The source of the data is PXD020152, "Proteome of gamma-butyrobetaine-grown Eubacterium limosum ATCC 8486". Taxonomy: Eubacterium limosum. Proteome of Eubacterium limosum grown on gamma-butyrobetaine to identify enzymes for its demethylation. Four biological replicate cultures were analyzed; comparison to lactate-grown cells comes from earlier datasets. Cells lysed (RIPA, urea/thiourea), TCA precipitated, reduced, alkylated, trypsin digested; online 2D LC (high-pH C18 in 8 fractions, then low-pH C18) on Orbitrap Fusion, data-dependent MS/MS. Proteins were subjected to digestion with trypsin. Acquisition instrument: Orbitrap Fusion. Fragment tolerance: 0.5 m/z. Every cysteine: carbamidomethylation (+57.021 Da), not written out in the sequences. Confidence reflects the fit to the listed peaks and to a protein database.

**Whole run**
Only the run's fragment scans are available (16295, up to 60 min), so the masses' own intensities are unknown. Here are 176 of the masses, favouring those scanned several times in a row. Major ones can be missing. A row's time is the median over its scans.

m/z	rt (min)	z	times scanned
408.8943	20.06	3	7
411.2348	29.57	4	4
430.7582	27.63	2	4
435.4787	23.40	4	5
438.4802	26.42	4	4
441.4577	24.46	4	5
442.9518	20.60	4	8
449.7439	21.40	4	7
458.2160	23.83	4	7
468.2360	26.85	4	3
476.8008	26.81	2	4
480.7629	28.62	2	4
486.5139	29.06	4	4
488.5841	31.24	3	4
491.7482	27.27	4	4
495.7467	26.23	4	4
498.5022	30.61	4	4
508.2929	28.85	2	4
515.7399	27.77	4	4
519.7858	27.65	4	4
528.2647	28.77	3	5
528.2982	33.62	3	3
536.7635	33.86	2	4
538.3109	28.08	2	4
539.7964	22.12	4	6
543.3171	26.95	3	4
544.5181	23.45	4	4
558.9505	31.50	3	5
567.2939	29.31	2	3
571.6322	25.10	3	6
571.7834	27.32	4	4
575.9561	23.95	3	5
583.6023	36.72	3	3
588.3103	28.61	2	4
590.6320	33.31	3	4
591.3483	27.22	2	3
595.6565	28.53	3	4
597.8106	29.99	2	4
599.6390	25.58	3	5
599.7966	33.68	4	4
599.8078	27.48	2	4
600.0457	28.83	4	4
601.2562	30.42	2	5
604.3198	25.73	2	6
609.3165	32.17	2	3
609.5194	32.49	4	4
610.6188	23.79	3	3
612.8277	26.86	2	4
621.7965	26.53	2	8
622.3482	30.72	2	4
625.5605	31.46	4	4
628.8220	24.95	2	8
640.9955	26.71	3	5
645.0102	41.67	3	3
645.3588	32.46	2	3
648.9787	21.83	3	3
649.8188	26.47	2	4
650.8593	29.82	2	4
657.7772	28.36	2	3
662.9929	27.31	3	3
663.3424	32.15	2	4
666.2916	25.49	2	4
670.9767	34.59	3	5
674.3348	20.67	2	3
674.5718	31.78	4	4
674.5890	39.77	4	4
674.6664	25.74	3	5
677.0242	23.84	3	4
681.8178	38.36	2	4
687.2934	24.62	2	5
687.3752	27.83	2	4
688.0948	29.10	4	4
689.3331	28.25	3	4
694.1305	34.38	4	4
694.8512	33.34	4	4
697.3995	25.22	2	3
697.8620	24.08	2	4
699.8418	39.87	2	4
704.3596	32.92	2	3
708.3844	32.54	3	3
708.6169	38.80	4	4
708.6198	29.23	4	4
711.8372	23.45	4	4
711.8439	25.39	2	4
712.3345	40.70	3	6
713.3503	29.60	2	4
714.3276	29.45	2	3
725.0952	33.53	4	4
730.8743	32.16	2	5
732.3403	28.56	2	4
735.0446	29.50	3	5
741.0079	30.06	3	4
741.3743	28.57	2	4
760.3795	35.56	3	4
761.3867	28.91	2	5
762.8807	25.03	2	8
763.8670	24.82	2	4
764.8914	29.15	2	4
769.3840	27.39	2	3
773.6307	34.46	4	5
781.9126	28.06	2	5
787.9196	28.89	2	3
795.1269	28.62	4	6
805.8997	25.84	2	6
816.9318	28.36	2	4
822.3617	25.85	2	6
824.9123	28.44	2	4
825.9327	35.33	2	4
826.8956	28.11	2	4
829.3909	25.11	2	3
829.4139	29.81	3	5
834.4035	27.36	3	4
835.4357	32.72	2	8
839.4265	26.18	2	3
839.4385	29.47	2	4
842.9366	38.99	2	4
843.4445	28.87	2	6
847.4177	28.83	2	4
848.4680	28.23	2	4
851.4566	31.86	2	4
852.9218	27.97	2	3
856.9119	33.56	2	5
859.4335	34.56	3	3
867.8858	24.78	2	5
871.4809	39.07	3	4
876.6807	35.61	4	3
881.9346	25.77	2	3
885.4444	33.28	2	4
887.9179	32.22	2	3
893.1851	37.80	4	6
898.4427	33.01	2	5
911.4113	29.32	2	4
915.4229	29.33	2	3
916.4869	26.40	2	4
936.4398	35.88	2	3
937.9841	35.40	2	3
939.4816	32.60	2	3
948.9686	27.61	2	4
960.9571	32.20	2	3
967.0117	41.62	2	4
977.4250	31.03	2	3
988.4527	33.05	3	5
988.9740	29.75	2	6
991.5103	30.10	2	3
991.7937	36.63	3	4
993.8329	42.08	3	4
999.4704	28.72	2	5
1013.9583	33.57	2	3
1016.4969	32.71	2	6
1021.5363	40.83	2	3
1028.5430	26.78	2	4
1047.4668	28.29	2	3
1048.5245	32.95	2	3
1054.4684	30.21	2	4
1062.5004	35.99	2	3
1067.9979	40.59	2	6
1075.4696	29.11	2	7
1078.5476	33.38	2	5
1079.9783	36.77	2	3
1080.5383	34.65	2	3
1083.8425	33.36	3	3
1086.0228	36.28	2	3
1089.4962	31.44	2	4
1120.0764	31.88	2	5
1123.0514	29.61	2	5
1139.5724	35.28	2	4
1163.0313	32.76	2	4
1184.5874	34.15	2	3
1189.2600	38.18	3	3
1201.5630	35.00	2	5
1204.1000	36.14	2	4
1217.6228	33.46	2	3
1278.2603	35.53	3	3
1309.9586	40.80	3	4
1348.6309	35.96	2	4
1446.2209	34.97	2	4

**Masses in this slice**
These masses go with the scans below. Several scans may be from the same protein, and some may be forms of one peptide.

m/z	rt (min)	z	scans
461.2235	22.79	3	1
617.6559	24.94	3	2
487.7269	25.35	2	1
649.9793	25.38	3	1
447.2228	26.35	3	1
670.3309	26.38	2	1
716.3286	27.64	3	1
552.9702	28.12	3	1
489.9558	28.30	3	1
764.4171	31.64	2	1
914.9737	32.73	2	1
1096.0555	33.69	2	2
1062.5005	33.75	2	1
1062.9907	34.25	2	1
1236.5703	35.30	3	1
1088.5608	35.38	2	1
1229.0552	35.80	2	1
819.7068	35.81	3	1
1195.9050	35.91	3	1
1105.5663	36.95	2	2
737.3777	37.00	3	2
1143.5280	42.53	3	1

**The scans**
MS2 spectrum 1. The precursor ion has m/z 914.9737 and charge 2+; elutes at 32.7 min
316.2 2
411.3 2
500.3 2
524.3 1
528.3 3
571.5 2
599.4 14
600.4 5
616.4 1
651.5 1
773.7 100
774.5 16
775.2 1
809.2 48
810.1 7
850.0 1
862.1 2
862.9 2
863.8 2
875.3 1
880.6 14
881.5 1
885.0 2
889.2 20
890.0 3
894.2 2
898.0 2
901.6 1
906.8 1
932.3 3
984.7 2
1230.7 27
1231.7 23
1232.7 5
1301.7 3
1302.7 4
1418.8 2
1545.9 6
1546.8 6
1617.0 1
Sequences that fit:
1) LVAPFAPYTSEEIYTK: 90%
Peaks accounted for: y3 411.3; a5 500.3; y4 524.3; b5 528.3; a6 571.5; b6 599.4; b6 M+1 600.4; y13²⁺ 773.7; y14²⁺ 809.2; y10 1230.7; y10 M+1 1231.7; y11 1301.7; b13 1418.8; y13 1545.9; y13 M+1 1546.8

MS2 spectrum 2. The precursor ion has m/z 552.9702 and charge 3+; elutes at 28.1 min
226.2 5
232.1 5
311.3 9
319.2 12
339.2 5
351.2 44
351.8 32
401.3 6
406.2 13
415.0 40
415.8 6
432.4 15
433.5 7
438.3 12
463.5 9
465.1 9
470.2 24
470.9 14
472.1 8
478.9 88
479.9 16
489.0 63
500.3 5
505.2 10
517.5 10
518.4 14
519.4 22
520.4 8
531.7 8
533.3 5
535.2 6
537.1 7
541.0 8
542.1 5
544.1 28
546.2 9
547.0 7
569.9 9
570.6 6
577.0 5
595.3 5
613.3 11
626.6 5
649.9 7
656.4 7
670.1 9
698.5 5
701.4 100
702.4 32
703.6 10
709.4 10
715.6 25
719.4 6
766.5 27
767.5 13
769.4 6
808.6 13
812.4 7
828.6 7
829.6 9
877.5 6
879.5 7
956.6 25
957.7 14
Sequences that fit:
1) KYNLPVLQPVGEDGK: 99%
Peaks accounted for: y3 319.2; y7²⁺ 351.2; b3 406.2; b7²⁺ 415.0; b8²⁺ 478.9; y5 505.2; b9-H2O²⁺ 518.4; b4 519.4; b4 M+1 520.4; y11²⁺ 569.9; b10²⁺ 577.0; y12²⁺ 626.6; b12²⁺ 670.1; b6-NH3 698.5; y7 701.4; y7 M+1 702.4; b6 715.6; y8-NH3 812.4; b7 828.6; y8 829.6; b8 956.6; b8 M+1 957.7

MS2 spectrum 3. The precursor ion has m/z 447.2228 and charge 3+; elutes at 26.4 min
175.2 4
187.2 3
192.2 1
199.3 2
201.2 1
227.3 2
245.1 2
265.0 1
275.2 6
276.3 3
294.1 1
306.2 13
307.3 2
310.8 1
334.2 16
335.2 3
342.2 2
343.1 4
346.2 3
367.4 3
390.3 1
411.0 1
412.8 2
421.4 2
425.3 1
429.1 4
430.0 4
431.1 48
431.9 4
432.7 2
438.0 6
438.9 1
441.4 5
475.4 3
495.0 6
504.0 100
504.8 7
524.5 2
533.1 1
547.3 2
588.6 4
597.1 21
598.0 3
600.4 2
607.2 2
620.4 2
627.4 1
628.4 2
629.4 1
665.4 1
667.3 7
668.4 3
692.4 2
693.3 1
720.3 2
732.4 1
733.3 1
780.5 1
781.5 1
Sequences that fit:
1) FWGSELTEDKK: 99%
Peaks accounted for: y2 275.2; a2 306.2; b2 334.2; y6²⁺ 367.4; y8²⁺ 475.4; y9²⁺ 504.0; y10²⁺ or b10²⁺ 597.1; y5 620.4

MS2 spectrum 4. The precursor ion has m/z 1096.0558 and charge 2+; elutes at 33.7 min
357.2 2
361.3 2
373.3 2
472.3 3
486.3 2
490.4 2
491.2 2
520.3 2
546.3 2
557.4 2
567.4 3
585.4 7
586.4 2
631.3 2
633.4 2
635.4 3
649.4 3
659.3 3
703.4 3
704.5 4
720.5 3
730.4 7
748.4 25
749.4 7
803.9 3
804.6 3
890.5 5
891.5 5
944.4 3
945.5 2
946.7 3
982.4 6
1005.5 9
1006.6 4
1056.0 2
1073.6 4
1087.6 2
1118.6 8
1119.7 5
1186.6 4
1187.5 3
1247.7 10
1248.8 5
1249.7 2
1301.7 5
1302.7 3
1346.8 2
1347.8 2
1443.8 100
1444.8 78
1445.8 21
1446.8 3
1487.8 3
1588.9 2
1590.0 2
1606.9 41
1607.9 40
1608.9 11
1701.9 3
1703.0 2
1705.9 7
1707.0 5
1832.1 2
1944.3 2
Sequences that fit:
1) LDAGEVYPVEIDGETIELTK: 99%
Peaks accounted for: b4 357.2; y3 361.3; y4-H2O 472.3; b5 486.3; y4 490.4; b6-H2O 567.4; y6 704.5; a7 720.5; b7-H2O 730.4; b7 748.4; b7 M+1 749.4; y14²⁺ 803.9; y8 890.5; b9 944.4; b9 M+1 945.5; y17²⁺ 946.7; y9 1005.5; y9 M+1 1006.6; b10 1073.6; y10 1118.6; y10 M+1 1119.7; b11 1186.6; b11 M+1 1187.5; y11 1247.7; y11 M+1 1248.8; b12 1301.7; b12 M+1 1302.7; y13 1443.8; y13 M+1 1444.8; b14 1487.8; y14-NH3 1590.0; y14 1606.9; y14 M+1 1607.9; b16 1701.9; b16 M+1 1703.0; y15 1705.9; y15 M+1 1707.0

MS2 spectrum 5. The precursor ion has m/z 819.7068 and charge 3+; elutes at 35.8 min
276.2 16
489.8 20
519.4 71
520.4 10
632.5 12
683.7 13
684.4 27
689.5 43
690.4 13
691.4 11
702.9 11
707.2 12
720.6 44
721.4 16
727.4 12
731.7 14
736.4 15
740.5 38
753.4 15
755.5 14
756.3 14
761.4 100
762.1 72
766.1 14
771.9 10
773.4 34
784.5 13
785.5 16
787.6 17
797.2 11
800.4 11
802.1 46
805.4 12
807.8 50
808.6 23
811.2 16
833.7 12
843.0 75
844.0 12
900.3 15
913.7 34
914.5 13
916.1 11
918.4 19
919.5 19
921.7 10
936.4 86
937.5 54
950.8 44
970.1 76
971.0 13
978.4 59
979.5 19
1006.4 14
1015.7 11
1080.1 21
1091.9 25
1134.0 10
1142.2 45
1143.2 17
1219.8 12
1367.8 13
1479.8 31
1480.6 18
Sequences that fit:
1) ELWESQYPADFICEGIDQTR: 99%
Peaks accounted for: y2 276.2; y8²⁺ 489.8; y4 519.4; y4 M+1 520.4; y5 632.5; y6 689.5; y6 M+1 690.4; b12²⁺ 740.5; b6-H2O 755.5; b6-NH3 756.3; y13²⁺ 761.4; b6 773.4; y14²⁺ 843.0; b15²⁺ 913.7; b7 936.4; b7 M+1 937.5; y16²⁺ 950.8; b16²⁺ 970.1; y8 978.4; y8 M+1 979.5; b19²⁺ 1142.2; b10 1219.8; b12 1479.8; b12 M+1 1480.6

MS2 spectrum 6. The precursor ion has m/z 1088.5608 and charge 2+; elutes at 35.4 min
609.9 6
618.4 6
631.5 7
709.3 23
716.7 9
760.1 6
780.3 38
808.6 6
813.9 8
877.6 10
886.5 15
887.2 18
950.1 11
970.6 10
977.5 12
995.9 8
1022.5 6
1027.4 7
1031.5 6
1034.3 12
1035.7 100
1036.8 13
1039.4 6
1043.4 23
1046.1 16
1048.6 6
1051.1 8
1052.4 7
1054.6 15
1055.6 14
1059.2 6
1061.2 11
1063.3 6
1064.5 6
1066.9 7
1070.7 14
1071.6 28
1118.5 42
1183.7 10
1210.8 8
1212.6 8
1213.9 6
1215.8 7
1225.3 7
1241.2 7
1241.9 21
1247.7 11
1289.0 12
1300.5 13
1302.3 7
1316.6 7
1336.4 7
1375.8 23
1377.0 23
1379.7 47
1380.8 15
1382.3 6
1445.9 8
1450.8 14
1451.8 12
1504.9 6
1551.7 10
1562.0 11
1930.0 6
Sequences that fit:
1) FGEAPISVSGIGEDTVDLTIR: 90%
Peaks accounted for: y6 716.7; y17-H2O²⁺ 877.6; y17²⁺ 886.5; y10 1118.5; y11-H2O 1213.9; y12 1289.0; y13 1375.8; y13 M+1 1377.0; y15 1562.0

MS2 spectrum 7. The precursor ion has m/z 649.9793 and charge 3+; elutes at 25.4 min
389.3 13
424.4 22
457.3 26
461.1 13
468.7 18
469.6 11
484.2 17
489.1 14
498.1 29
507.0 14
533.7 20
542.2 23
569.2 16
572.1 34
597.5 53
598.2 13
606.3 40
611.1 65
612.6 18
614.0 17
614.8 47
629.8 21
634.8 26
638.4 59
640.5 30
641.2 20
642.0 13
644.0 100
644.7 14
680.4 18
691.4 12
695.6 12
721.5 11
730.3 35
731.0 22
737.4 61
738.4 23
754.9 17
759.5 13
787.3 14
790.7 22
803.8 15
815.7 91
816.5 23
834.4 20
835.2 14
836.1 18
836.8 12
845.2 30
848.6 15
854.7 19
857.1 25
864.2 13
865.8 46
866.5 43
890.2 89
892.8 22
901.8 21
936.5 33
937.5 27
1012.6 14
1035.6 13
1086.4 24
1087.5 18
Sequences that fit:
1) CGTGLASHEVAQGYQEIK: 99%
Peaks accounted for: y3 389.3; b9²⁺ 457.3; b10²⁺ 507.0; b11²⁺ or b6-H2O 542.2; b12-H2O²⁺ 597.5; b12²⁺ 606.3; b13²⁺ 634.8; p-H2O³⁺ 644.0; y5 680.4; y13²⁺ 730.3; y6 737.4; y6 M+1 738.4; y14²⁺ 787.3; y15²⁺ 815.7; b16²⁺ 845.2; y16²⁺ or y7 865.8; b17²⁺ 901.8; y8 936.5; y9 1035.6

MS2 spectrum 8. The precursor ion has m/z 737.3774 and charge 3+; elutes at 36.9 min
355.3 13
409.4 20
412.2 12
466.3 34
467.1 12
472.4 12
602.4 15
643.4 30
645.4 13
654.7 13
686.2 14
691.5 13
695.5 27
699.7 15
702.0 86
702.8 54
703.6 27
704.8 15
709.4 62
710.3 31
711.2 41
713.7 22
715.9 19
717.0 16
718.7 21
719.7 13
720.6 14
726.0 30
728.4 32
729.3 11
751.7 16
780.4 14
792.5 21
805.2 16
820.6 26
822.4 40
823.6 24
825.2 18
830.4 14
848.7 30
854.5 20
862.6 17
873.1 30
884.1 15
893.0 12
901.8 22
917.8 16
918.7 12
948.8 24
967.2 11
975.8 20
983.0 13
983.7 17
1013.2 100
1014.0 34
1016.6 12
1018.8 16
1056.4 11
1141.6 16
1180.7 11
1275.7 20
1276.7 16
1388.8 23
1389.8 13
Sequences that fit:
1) FIILDTTLNEDLINEGYAR: 90%
Peaks accounted for: y6²⁺ 355.3; y3 409.4; y4 466.3; y4 M+1 467.1; b5 602.4; y6 709.4; y6 M+1 710.3; b13²⁺ 751.7; y14²⁺ 805.2; y7 822.4; y15²⁺ 862.6; b15²⁺ 873.1; b16²⁺ 901.8; y17²⁺ 975.8; b17²⁺ 983.0; b18²⁺ 1018.8; b11 1275.7; b11 M+1 1276.7; b12 1388.8; b12 M+1 1389.8

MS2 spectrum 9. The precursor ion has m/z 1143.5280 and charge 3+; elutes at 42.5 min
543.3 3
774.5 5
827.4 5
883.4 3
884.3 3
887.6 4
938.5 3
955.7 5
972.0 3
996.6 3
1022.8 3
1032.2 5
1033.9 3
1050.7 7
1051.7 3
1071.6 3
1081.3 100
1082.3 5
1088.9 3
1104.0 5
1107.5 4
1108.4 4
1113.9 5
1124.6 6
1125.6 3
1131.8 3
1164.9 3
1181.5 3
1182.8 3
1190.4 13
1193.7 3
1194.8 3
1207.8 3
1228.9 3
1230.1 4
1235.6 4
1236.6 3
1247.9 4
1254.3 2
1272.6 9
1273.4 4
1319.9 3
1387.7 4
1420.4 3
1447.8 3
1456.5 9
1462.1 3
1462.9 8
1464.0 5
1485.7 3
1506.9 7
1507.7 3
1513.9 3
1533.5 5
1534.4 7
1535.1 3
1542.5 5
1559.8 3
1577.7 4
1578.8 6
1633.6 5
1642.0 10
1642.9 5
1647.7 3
Sequences that fit:
1) TNVEVGNIQSVMDGDLDQFMNAYLQQTAAQQ: 90%
Peaks accounted for: b5 543.3; y7 774.5; b8 827.4; y8 887.6; b9 955.7; y9 1050.7; y9 M+1 1051.7; b11-NH3 1124.6; b11-NH3 M+1 1125.6; b22²⁺ 1190.4; y11 1235.6; y11 M+1 1236.6; b12 1272.6; b13 1387.7; b26²⁺ 1456.5; b27²⁺ 1506.9; y13 1513.9; b15 1559.8; y14 or b30²⁺ 1642.0

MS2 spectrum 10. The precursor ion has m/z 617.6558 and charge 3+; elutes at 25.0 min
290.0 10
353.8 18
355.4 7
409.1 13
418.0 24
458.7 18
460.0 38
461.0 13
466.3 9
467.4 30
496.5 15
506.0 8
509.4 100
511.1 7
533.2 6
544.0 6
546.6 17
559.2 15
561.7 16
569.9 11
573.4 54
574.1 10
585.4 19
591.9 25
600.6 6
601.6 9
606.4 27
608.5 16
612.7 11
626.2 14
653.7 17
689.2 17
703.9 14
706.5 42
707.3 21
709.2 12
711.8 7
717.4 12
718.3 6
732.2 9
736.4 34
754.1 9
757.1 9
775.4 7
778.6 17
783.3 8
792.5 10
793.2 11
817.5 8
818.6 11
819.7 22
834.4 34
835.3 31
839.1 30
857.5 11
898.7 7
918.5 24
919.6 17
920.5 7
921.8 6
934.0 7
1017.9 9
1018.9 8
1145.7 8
Sequences that fit:
1) ITHIPTGVVVQCQNER: 99%
Peaks accounted for: y5²⁺ 353.8; y6²⁺ or y3 418.0; b9²⁺ 460.0; y7²⁺ 467.4; b10²⁺ 509.4; y14³⁺ or y4 546.6; b11²⁺ 573.4; b12²⁺ 653.7; y5 706.5; y5 M+1 707.3; b13²⁺ 717.4; y6-NH3 817.5; y6 834.4; b15²⁺ 839.1; b9 918.5; b9 M+1 919.6; b11 1145.7

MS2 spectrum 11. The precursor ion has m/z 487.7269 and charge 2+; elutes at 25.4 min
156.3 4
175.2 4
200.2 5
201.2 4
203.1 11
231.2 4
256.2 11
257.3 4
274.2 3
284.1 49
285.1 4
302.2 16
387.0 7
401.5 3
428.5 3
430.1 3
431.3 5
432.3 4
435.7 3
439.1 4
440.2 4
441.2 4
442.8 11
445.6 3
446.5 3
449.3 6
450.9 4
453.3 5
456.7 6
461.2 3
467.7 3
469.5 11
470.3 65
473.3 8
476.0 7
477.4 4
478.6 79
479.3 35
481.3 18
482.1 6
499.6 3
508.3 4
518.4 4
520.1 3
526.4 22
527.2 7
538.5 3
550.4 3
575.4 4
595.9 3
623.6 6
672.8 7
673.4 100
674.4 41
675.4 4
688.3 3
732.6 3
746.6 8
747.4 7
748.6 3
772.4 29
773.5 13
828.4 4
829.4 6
Sequences that fit:
1) DSVFSYEK: 99%
Peaks accounted for: a2 175.2; b2 203.1; a3 274.2; b3-H2O 284.1; b3 302.2; b4-H2O 431.3; b4 449.3; p-H2O²⁺ 478.6; b5-H2O 518.4; y4 526.4; y4 M+1 527.2; y5 673.4; y5 M+1 674.4; y6 772.4; y6 M+1 773.5; b7 828.4

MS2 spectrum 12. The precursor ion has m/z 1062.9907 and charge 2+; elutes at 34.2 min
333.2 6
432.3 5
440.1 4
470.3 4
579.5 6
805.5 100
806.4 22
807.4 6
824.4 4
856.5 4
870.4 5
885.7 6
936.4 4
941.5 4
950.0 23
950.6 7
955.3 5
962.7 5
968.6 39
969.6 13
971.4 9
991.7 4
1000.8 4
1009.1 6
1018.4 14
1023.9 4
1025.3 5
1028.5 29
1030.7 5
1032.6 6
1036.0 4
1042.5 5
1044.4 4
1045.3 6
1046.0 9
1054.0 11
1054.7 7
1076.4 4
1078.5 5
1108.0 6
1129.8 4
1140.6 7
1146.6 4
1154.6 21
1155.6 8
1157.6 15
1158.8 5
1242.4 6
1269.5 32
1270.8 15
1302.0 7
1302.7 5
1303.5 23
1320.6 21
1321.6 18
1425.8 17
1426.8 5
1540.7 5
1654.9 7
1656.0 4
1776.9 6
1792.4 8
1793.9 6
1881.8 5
Sequences that fit:
1) LIENN[+0.9840]DGVDWYPEFVGEK: 70%
2) LIEN[+0.9840]NDGVDWYPEFVGEK: 25%
The site of the modification is ambiguous.
Peaks accounted for under the best match: y3 333.2; y4 432.3; b4 470.3; y7 805.5; y7 M+1 806.4; b8 856.5; y16²⁺ 950.0; y8 968.6; y8 M+1 969.6; b9 971.4; p-H2O²⁺ 1054.0; b10-NH3 1140.6; y9 1154.6; y9 M+1 1155.6; b10 1157.6; y10 1269.5; b11-H2O 1302.7; b11-NH3 1303.5; b11 1320.6; b11 M+1 1321.6; y12 1425.8; y12 M+1 1426.8; y13 1540.7; y16-NH3 1881.8

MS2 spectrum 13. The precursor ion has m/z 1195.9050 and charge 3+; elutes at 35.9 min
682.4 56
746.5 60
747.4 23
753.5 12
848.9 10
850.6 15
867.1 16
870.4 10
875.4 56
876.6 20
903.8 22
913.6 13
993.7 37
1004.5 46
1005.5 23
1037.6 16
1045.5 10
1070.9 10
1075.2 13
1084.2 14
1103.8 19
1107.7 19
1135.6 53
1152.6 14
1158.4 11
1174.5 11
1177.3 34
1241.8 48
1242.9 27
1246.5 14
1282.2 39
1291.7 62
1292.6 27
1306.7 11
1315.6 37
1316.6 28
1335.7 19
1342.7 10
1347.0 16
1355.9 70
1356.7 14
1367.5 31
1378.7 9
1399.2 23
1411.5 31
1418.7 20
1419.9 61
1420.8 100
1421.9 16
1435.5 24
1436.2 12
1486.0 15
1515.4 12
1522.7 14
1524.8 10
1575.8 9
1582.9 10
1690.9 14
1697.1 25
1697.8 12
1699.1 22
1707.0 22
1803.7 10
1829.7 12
Sequences that fit:
1) LTDAESVHLADYPAVNEDLIDEAVEEPM[+15.9949]DLVR isolated at M+1: 90%
Peaks accounted for: y6 746.5; y6 M+1 747.4; b16²⁺ 848.9; y7 875.4; y7 M+1 876.6; b17²⁺ 913.6; y8 1004.5; y8 M+1 1005.5; b10 1037.6; b20-H2O²⁺ 1075.2; b20²⁺ 1084.2; y20²⁺ 1135.6; b11 1152.6; y10 1174.5; b23²⁺ 1241.8; b24-H2O²⁺ 1282.2; b12 1315.6; b12 M+1 1316.6; b25²⁺ 1355.9; y12 1418.7; b26²⁺ 1419.9; y25²⁺ 1435.5; b15 1582.9

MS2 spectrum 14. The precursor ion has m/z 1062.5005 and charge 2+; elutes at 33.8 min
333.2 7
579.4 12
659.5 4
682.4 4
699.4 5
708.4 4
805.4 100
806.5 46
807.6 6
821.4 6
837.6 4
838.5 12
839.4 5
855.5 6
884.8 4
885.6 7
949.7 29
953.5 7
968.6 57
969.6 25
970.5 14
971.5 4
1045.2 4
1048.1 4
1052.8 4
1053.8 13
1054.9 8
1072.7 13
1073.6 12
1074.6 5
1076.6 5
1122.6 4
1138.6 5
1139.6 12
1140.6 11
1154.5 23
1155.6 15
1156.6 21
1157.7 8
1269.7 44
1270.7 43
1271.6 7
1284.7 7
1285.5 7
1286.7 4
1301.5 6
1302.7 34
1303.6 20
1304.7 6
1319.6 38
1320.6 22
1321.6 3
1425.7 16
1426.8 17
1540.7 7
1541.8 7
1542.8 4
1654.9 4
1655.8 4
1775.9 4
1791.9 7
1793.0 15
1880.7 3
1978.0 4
Sequences that fit:
1) LIENNDGVDWYPEFVGEK: 99%
Peaks accounted for: y3 333.2; y5 579.4; b6-NH3 682.4; b6 699.4; y6 708.4; y7 805.4; y7 M+1 806.5; b8-H2O 837.6; b8-NH3 838.5; b8-NH3 M+1 839.4; b8 855.5; y16²⁺ 949.7; b9-NH3 953.5; y8 968.6; y8 M+1 969.6; p-H2O²⁺ 1053.8; b10-H2O 1138.6; b10-NH3 1139.6; b10-NH3 M+1 1140.6; y9 1154.5; y9 M+1 1155.6; b10 1156.6; b10 M+1 1157.7; y10 1269.7; y10 M+1 1270.7; b11-H2O 1301.5; b11-NH3 1302.7; b11-NH3 M+1 1303.6; b11 1319.6; b11 M+1 1320.6; y12 1425.7; y12 M+1 1426.8; y13 1540.7; y13 M+1 1541.8; b15 1791.9; b17 1978.0

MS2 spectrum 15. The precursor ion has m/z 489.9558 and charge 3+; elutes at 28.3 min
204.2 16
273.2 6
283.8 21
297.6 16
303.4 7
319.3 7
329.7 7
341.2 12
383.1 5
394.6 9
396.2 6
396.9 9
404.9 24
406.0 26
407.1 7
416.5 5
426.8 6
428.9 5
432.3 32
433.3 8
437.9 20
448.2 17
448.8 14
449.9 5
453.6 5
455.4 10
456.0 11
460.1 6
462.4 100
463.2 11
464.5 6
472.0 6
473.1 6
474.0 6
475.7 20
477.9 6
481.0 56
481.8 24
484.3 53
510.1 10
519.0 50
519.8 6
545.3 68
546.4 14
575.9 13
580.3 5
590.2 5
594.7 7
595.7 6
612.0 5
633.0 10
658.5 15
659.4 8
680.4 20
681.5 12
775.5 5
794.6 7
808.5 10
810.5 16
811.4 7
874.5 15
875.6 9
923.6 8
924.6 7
Sequences that fit:
1) VRQPLSEIIIDGK: 99%
Peaks accounted for: y2 204.2; y5²⁺ 273.2; y3 319.3; y6²⁺ 329.7; b6²⁺ 341.2; y7²⁺ 394.6; b7-H2O²⁺ 396.9; b7²⁺ 406.0; y4 432.3; y4 M+1 433.3; y8²⁺ 437.9; b8²⁺ 462.4; p-H2O³⁺ 484.3; b9-H2O²⁺ 510.1; b9²⁺ 519.0; y5 545.3; y5 M+1 546.4; b11²⁺ 633.0; y6 658.5; y6 M+1 659.4; b7 810.5; b7 M+1 811.4; y8 874.5; y8 M+1 875.6; b8 923.6

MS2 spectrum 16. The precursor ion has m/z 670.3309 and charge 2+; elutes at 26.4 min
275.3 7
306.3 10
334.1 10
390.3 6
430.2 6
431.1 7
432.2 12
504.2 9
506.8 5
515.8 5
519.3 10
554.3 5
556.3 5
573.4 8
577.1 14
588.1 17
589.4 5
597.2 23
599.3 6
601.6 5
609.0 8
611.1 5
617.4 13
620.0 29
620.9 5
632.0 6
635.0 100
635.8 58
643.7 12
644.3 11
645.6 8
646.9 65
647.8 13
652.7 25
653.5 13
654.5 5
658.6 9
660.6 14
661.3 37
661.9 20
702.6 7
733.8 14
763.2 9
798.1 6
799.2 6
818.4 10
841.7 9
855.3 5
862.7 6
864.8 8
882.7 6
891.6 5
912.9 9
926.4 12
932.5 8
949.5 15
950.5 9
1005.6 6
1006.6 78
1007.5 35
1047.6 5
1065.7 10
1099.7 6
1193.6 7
The same neutral mass as scan 3, in a different charge state and at about the same time. Shared peaks include that scan's b2, y2 and y9²⁺.
Sequences that fit:
1) FWGSELTEDKK: 99%
Peaks accounted for: y2 275.3; a2 306.3; b2 334.1; y3 390.3; y9²⁺ 504.2; y4 519.3; y10²⁺ or b10²⁺ 597.2; p-H2O²⁺ 661.3; b8-H2O or y8-NH3 932.5; y8 949.5; y9 1006.6; y9 M+1 1007.5; b9-H2O 1047.6; b9 1065.7; b10 1193.6

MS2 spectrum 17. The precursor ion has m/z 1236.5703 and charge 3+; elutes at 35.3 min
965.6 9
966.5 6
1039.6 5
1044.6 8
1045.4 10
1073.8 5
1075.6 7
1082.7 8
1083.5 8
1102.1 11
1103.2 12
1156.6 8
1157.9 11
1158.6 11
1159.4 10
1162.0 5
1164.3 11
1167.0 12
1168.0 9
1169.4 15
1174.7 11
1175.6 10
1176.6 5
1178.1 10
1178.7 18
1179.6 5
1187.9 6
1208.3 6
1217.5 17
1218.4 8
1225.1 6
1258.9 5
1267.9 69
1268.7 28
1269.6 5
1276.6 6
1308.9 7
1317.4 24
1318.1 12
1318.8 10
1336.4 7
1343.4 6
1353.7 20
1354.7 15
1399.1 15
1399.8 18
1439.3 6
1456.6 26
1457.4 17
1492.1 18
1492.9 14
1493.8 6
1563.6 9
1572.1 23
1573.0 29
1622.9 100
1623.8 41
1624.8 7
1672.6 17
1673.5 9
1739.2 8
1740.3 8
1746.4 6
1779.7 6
Sequences that fit:
1) AFFVTCADYVTTEDGTGVVHIAPAFGEDDYQVGR: 90%
Peaks accounted for: y18²⁺ 965.6; y20²⁺ 1044.6; b9 1075.6; y21²⁺ 1102.1; b10-H2O 1156.6; y22²⁺ 1167.0; b10 1174.7; b10 M+1 1175.6; b22²⁺ 1178.1; y23²⁺ or b23-H2O²⁺ 1217.5; y24²⁺ 1267.9; y25²⁺ 1317.4; y12 1353.7; y12 M+1 1354.7; y26²⁺ 1399.1; y27²⁺ 1456.6; y28²⁺ 1492.1; y29²⁺ 1572.1; b32²⁺ 1739.2

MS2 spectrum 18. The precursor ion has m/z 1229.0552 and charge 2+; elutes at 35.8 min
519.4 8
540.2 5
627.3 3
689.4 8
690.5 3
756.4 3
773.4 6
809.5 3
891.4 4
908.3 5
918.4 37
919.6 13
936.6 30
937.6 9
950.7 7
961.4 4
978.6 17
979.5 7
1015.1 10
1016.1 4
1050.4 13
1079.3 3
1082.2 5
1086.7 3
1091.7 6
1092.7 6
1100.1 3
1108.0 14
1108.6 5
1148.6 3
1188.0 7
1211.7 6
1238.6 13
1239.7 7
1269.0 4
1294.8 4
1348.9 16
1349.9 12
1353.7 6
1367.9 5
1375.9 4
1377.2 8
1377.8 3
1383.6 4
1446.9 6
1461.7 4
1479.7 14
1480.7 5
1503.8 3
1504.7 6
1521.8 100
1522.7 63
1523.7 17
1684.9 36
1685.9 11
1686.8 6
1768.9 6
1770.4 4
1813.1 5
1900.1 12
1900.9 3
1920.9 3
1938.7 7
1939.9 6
Same neutral mass as scan 5, in a different charge state and at about the same time. The peaks in common include scan 5's b6, b7, b12, y4, y6, y8 and y16²⁺.
Sequences that fit:
1) ELWESQYPADFICEGIDQTR: 99%
Peaks accounted for: y4 519.4; b4-H2O 540.2; b5-H2O 627.3; y6 689.4; y6 M+1 690.5; b6-NH3 756.4; b6 773.4; b7-H2O 918.4; b7 936.6; b7 M+1 937.6; y16²⁺ 950.7; y8-NH3 961.4; y8 978.6; y8 M+1 979.5; y17²⁺ 1015.1; b9-H2O 1086.7; y9 1091.7; y18²⁺ 1108.0; y10 1238.6; y10 M+1 1239.7; b11-H2O 1348.9; b11-H2O M+1 1349.9; y11 1353.7; b12-H2O 1461.7; b12 1479.7; b12 M+1 1480.7; y13-H2O 1503.8; y13-NH3 1504.7; y13 1521.8; y13 M+1 1522.7; y14 1684.9; y14 M+1 1685.9; b14 1768.9; y15 1813.1; y16 1900.1; y16 M+1 1900.9; b16-H2O 1920.9

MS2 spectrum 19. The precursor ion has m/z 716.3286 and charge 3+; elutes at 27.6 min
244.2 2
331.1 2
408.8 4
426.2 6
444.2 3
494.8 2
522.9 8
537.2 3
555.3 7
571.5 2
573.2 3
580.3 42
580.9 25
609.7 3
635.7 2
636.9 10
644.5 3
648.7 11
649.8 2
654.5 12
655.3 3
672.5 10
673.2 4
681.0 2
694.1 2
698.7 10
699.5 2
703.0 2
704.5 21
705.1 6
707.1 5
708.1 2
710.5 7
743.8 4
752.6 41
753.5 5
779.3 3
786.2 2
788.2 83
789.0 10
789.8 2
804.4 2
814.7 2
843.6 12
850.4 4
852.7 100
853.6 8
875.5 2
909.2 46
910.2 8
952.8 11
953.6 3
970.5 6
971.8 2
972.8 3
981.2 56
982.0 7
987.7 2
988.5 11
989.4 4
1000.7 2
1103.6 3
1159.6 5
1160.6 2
Sequences that fit:
1) GEGSLEACALN[+0.9840]GHEAAFGVEK: 98%
Peaks accounted for: b3 244.2; b4 331.1; b5 444.2; y10²⁺ 522.9; b6 573.2; y11²⁺ 580.3; y12²⁺ 636.9; b7 644.5; y19³⁺ 654.5; y13²⁺ 672.5; y7-NH3 or b14-H2O²⁺ 704.5; y14²⁺ 752.6; y15²⁺ 788.2; b8 804.4; y16-H2O²⁺ 843.6; y8 850.4; y16²⁺ 852.7; b9 875.5; y17²⁺ 909.2; y18²⁺ 952.8; y19²⁺ 981.2; b10 988.5; b10 M+1 989.4; b11 1103.6; y11 1159.6

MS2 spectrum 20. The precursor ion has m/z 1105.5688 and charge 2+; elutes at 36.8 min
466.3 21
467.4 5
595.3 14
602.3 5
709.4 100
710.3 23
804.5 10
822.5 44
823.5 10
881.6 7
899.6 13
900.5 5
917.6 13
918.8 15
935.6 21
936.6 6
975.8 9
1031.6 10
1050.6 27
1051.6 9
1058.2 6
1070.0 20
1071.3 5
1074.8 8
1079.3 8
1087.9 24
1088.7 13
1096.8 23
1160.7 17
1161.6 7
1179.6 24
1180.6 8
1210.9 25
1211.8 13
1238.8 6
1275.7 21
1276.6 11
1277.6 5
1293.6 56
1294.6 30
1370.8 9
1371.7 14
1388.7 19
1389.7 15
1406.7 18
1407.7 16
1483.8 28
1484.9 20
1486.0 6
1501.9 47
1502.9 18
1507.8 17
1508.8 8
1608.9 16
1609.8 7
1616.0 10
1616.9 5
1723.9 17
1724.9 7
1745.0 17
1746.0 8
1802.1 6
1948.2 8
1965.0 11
The same neutral mass as scan 8, in a different charge state and at about the same time. Recurring here: scan 8's b5, b11, y4, y6, y7 and y17²⁺.
Sequences that fit:
1) FIILDTTLNEDLINEGYAR: 99%
Peaks accounted for: y4 466.3; y4 M+1 467.4; y5 595.3; b5 602.3; y6 709.4; y6 M+1 710.3; b7 804.5; y7 822.5; y7 M+1 823.5; b8-H2O 899.6; b8 917.6; y8 935.6; y8 M+1 936.6; y17²⁺ 975.8; b9 1031.6; y9 1050.6; y9 M+1 1051.6; p-H2O²⁺ 1096.8; b10 1160.7; y10 1179.6; y10 M+1 1180.6; b11 1275.7; y11 1293.6; y11 M+1 1294.6; b12-H2O 1370.8; b12-NH3 1371.7; b12 or y12-H2O 1388.7; y12 1406.7; y12 M+1 1407.7; b13-H2O 1483.8; b13 1501.9; b13 M+1 1502.9; y13 1507.8; y13 M+1 1508.8; y14 1608.9; y14 M+1 1609.8; b14 1616.0; b14 M+1 1616.9; y15 1723.9; y15 M+1 1724.9; b15 1745.0; b15 M+1 1746.0; b16 1802.1; b17 1965.0

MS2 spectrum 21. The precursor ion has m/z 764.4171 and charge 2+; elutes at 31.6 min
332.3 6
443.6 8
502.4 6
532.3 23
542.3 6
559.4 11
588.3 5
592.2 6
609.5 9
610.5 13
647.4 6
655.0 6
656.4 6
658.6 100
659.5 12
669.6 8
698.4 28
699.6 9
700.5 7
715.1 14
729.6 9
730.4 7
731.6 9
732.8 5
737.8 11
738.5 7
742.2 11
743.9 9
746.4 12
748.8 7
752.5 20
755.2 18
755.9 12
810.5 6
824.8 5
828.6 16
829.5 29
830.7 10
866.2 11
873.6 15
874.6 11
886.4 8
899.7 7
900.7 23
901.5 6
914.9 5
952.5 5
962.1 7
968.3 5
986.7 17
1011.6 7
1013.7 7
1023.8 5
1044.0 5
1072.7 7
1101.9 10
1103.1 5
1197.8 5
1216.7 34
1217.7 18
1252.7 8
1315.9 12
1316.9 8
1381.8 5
Sequences that fit:
1) VLVN[+0.9840]DLILDAEGQK: 98%
Peaks accounted for: y3 332.3; y5 532.3; y6 647.4; y12²⁺ 658.6; y13²⁺ 715.1; y8 873.6; y9 986.7; y11 1216.7; y11 M+1 1217.7; y12 1315.9; y12 M+1 1316.9; b13 1381.8

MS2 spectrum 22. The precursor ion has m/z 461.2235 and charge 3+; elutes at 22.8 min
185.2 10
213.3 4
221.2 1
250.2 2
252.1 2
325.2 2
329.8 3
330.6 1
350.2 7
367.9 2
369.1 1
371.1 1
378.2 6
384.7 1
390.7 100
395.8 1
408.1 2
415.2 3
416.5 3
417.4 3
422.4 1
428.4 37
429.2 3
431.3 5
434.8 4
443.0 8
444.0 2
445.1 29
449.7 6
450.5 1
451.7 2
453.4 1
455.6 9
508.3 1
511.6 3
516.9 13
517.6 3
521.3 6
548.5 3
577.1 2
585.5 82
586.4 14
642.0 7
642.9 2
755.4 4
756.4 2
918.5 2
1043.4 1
Sequences that fit:
1) VLHNYPHCWR: 99%
Peaks accounted for: a2 185.2; b2 213.3; y4²⁺ 329.8; b3 350.2; y5²⁺ 378.2; y8³⁺ 390.7; y9³⁺ 428.4; b7²⁺ 431.3; p-H2O³⁺ 455.6; y7²⁺ 516.9; y3 521.3; y8²⁺ 585.5; y9²⁺ 642.0; y5 755.4; y5 M+1 756.4; y6 918.5

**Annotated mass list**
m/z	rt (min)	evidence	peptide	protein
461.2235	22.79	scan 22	VLHNYPHCWR	ileS
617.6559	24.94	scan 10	ITHIPTGVVVQCQNER	prfB
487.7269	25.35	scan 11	DSVFSYEK	ileS
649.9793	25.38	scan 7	CGTGLASHEVAQGYQEIK	ileS
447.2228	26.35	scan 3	FWGSELTEDKK	ileS
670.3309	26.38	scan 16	FWGSELTEDKK	ileS
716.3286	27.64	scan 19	GEGSLEACALN[+0.9840]GHEAAFGVEK	ileS
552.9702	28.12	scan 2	KYNLPVLQPVGEDGK	ileS
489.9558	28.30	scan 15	VRQPLSEIIIDGK	ileS
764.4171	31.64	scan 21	VLVN[+0.9840]DLILDAEGQK	ileS
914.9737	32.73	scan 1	LVAPFAPYTSEEIYTK	ileS
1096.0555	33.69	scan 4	LDAGEVYPVEIDGETIELTK	ileS
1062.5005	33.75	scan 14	LIENNDGVDWYPEFVGEK	ileS
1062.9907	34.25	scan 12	LIENN[+0.9840]DGVDWYPEFVGEK (site uncertain)	ileS
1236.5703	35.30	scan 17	AFFVTCADYVTTEDGTGVVHIAPAFGEDDYQVGR	ileS
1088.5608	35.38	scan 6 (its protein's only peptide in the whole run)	FGEAPISVSGIGEDTVDLTIR	Anaerobic sulfite reductase subunit B (A0AAC9W4I8) (rests on one peptide)
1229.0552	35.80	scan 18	ELWESQYPADFICEGIDQTR	ileS
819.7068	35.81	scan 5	ELWESQYPADFICEGIDQTR	ileS
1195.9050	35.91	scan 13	LTDAESVHLADYPAVNEDLIDEAVEEPM[+15.9949]DLVR isolated at M+1	ileS
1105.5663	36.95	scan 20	FIILDTTLNEDLINEGYAR	ileS
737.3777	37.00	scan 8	FIILDTTLNEDLINEGYAR	ileS
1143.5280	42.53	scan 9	TNVEVGNIQSVMDGDLDQFMNAYLQQTAAQQ	prfB

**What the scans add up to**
- Scans 1, 2, 3, 4, 5, 7, 8, 11, 12, 13, 14, 15, 16, 17, 18, 19, 20, 21 and 22: 15 peptides of Isoleucine--tRNA ligase (ileS, A0AAC9W1N0). These scans cover residues 123-130, 186-203, 300-348, 384-393, 417-434, 542-561, 583-596, 733-743, 759-806, 823-835, 904-923, 945-963 and 1017-1037 of its 1039 residues.
- Scans 9 and 10: 2 peptides of Peptide chain release factor 2 (prfB, A0ABT5UNG9). These scans cover residues 260-275 and 336-366 of its 366 residues.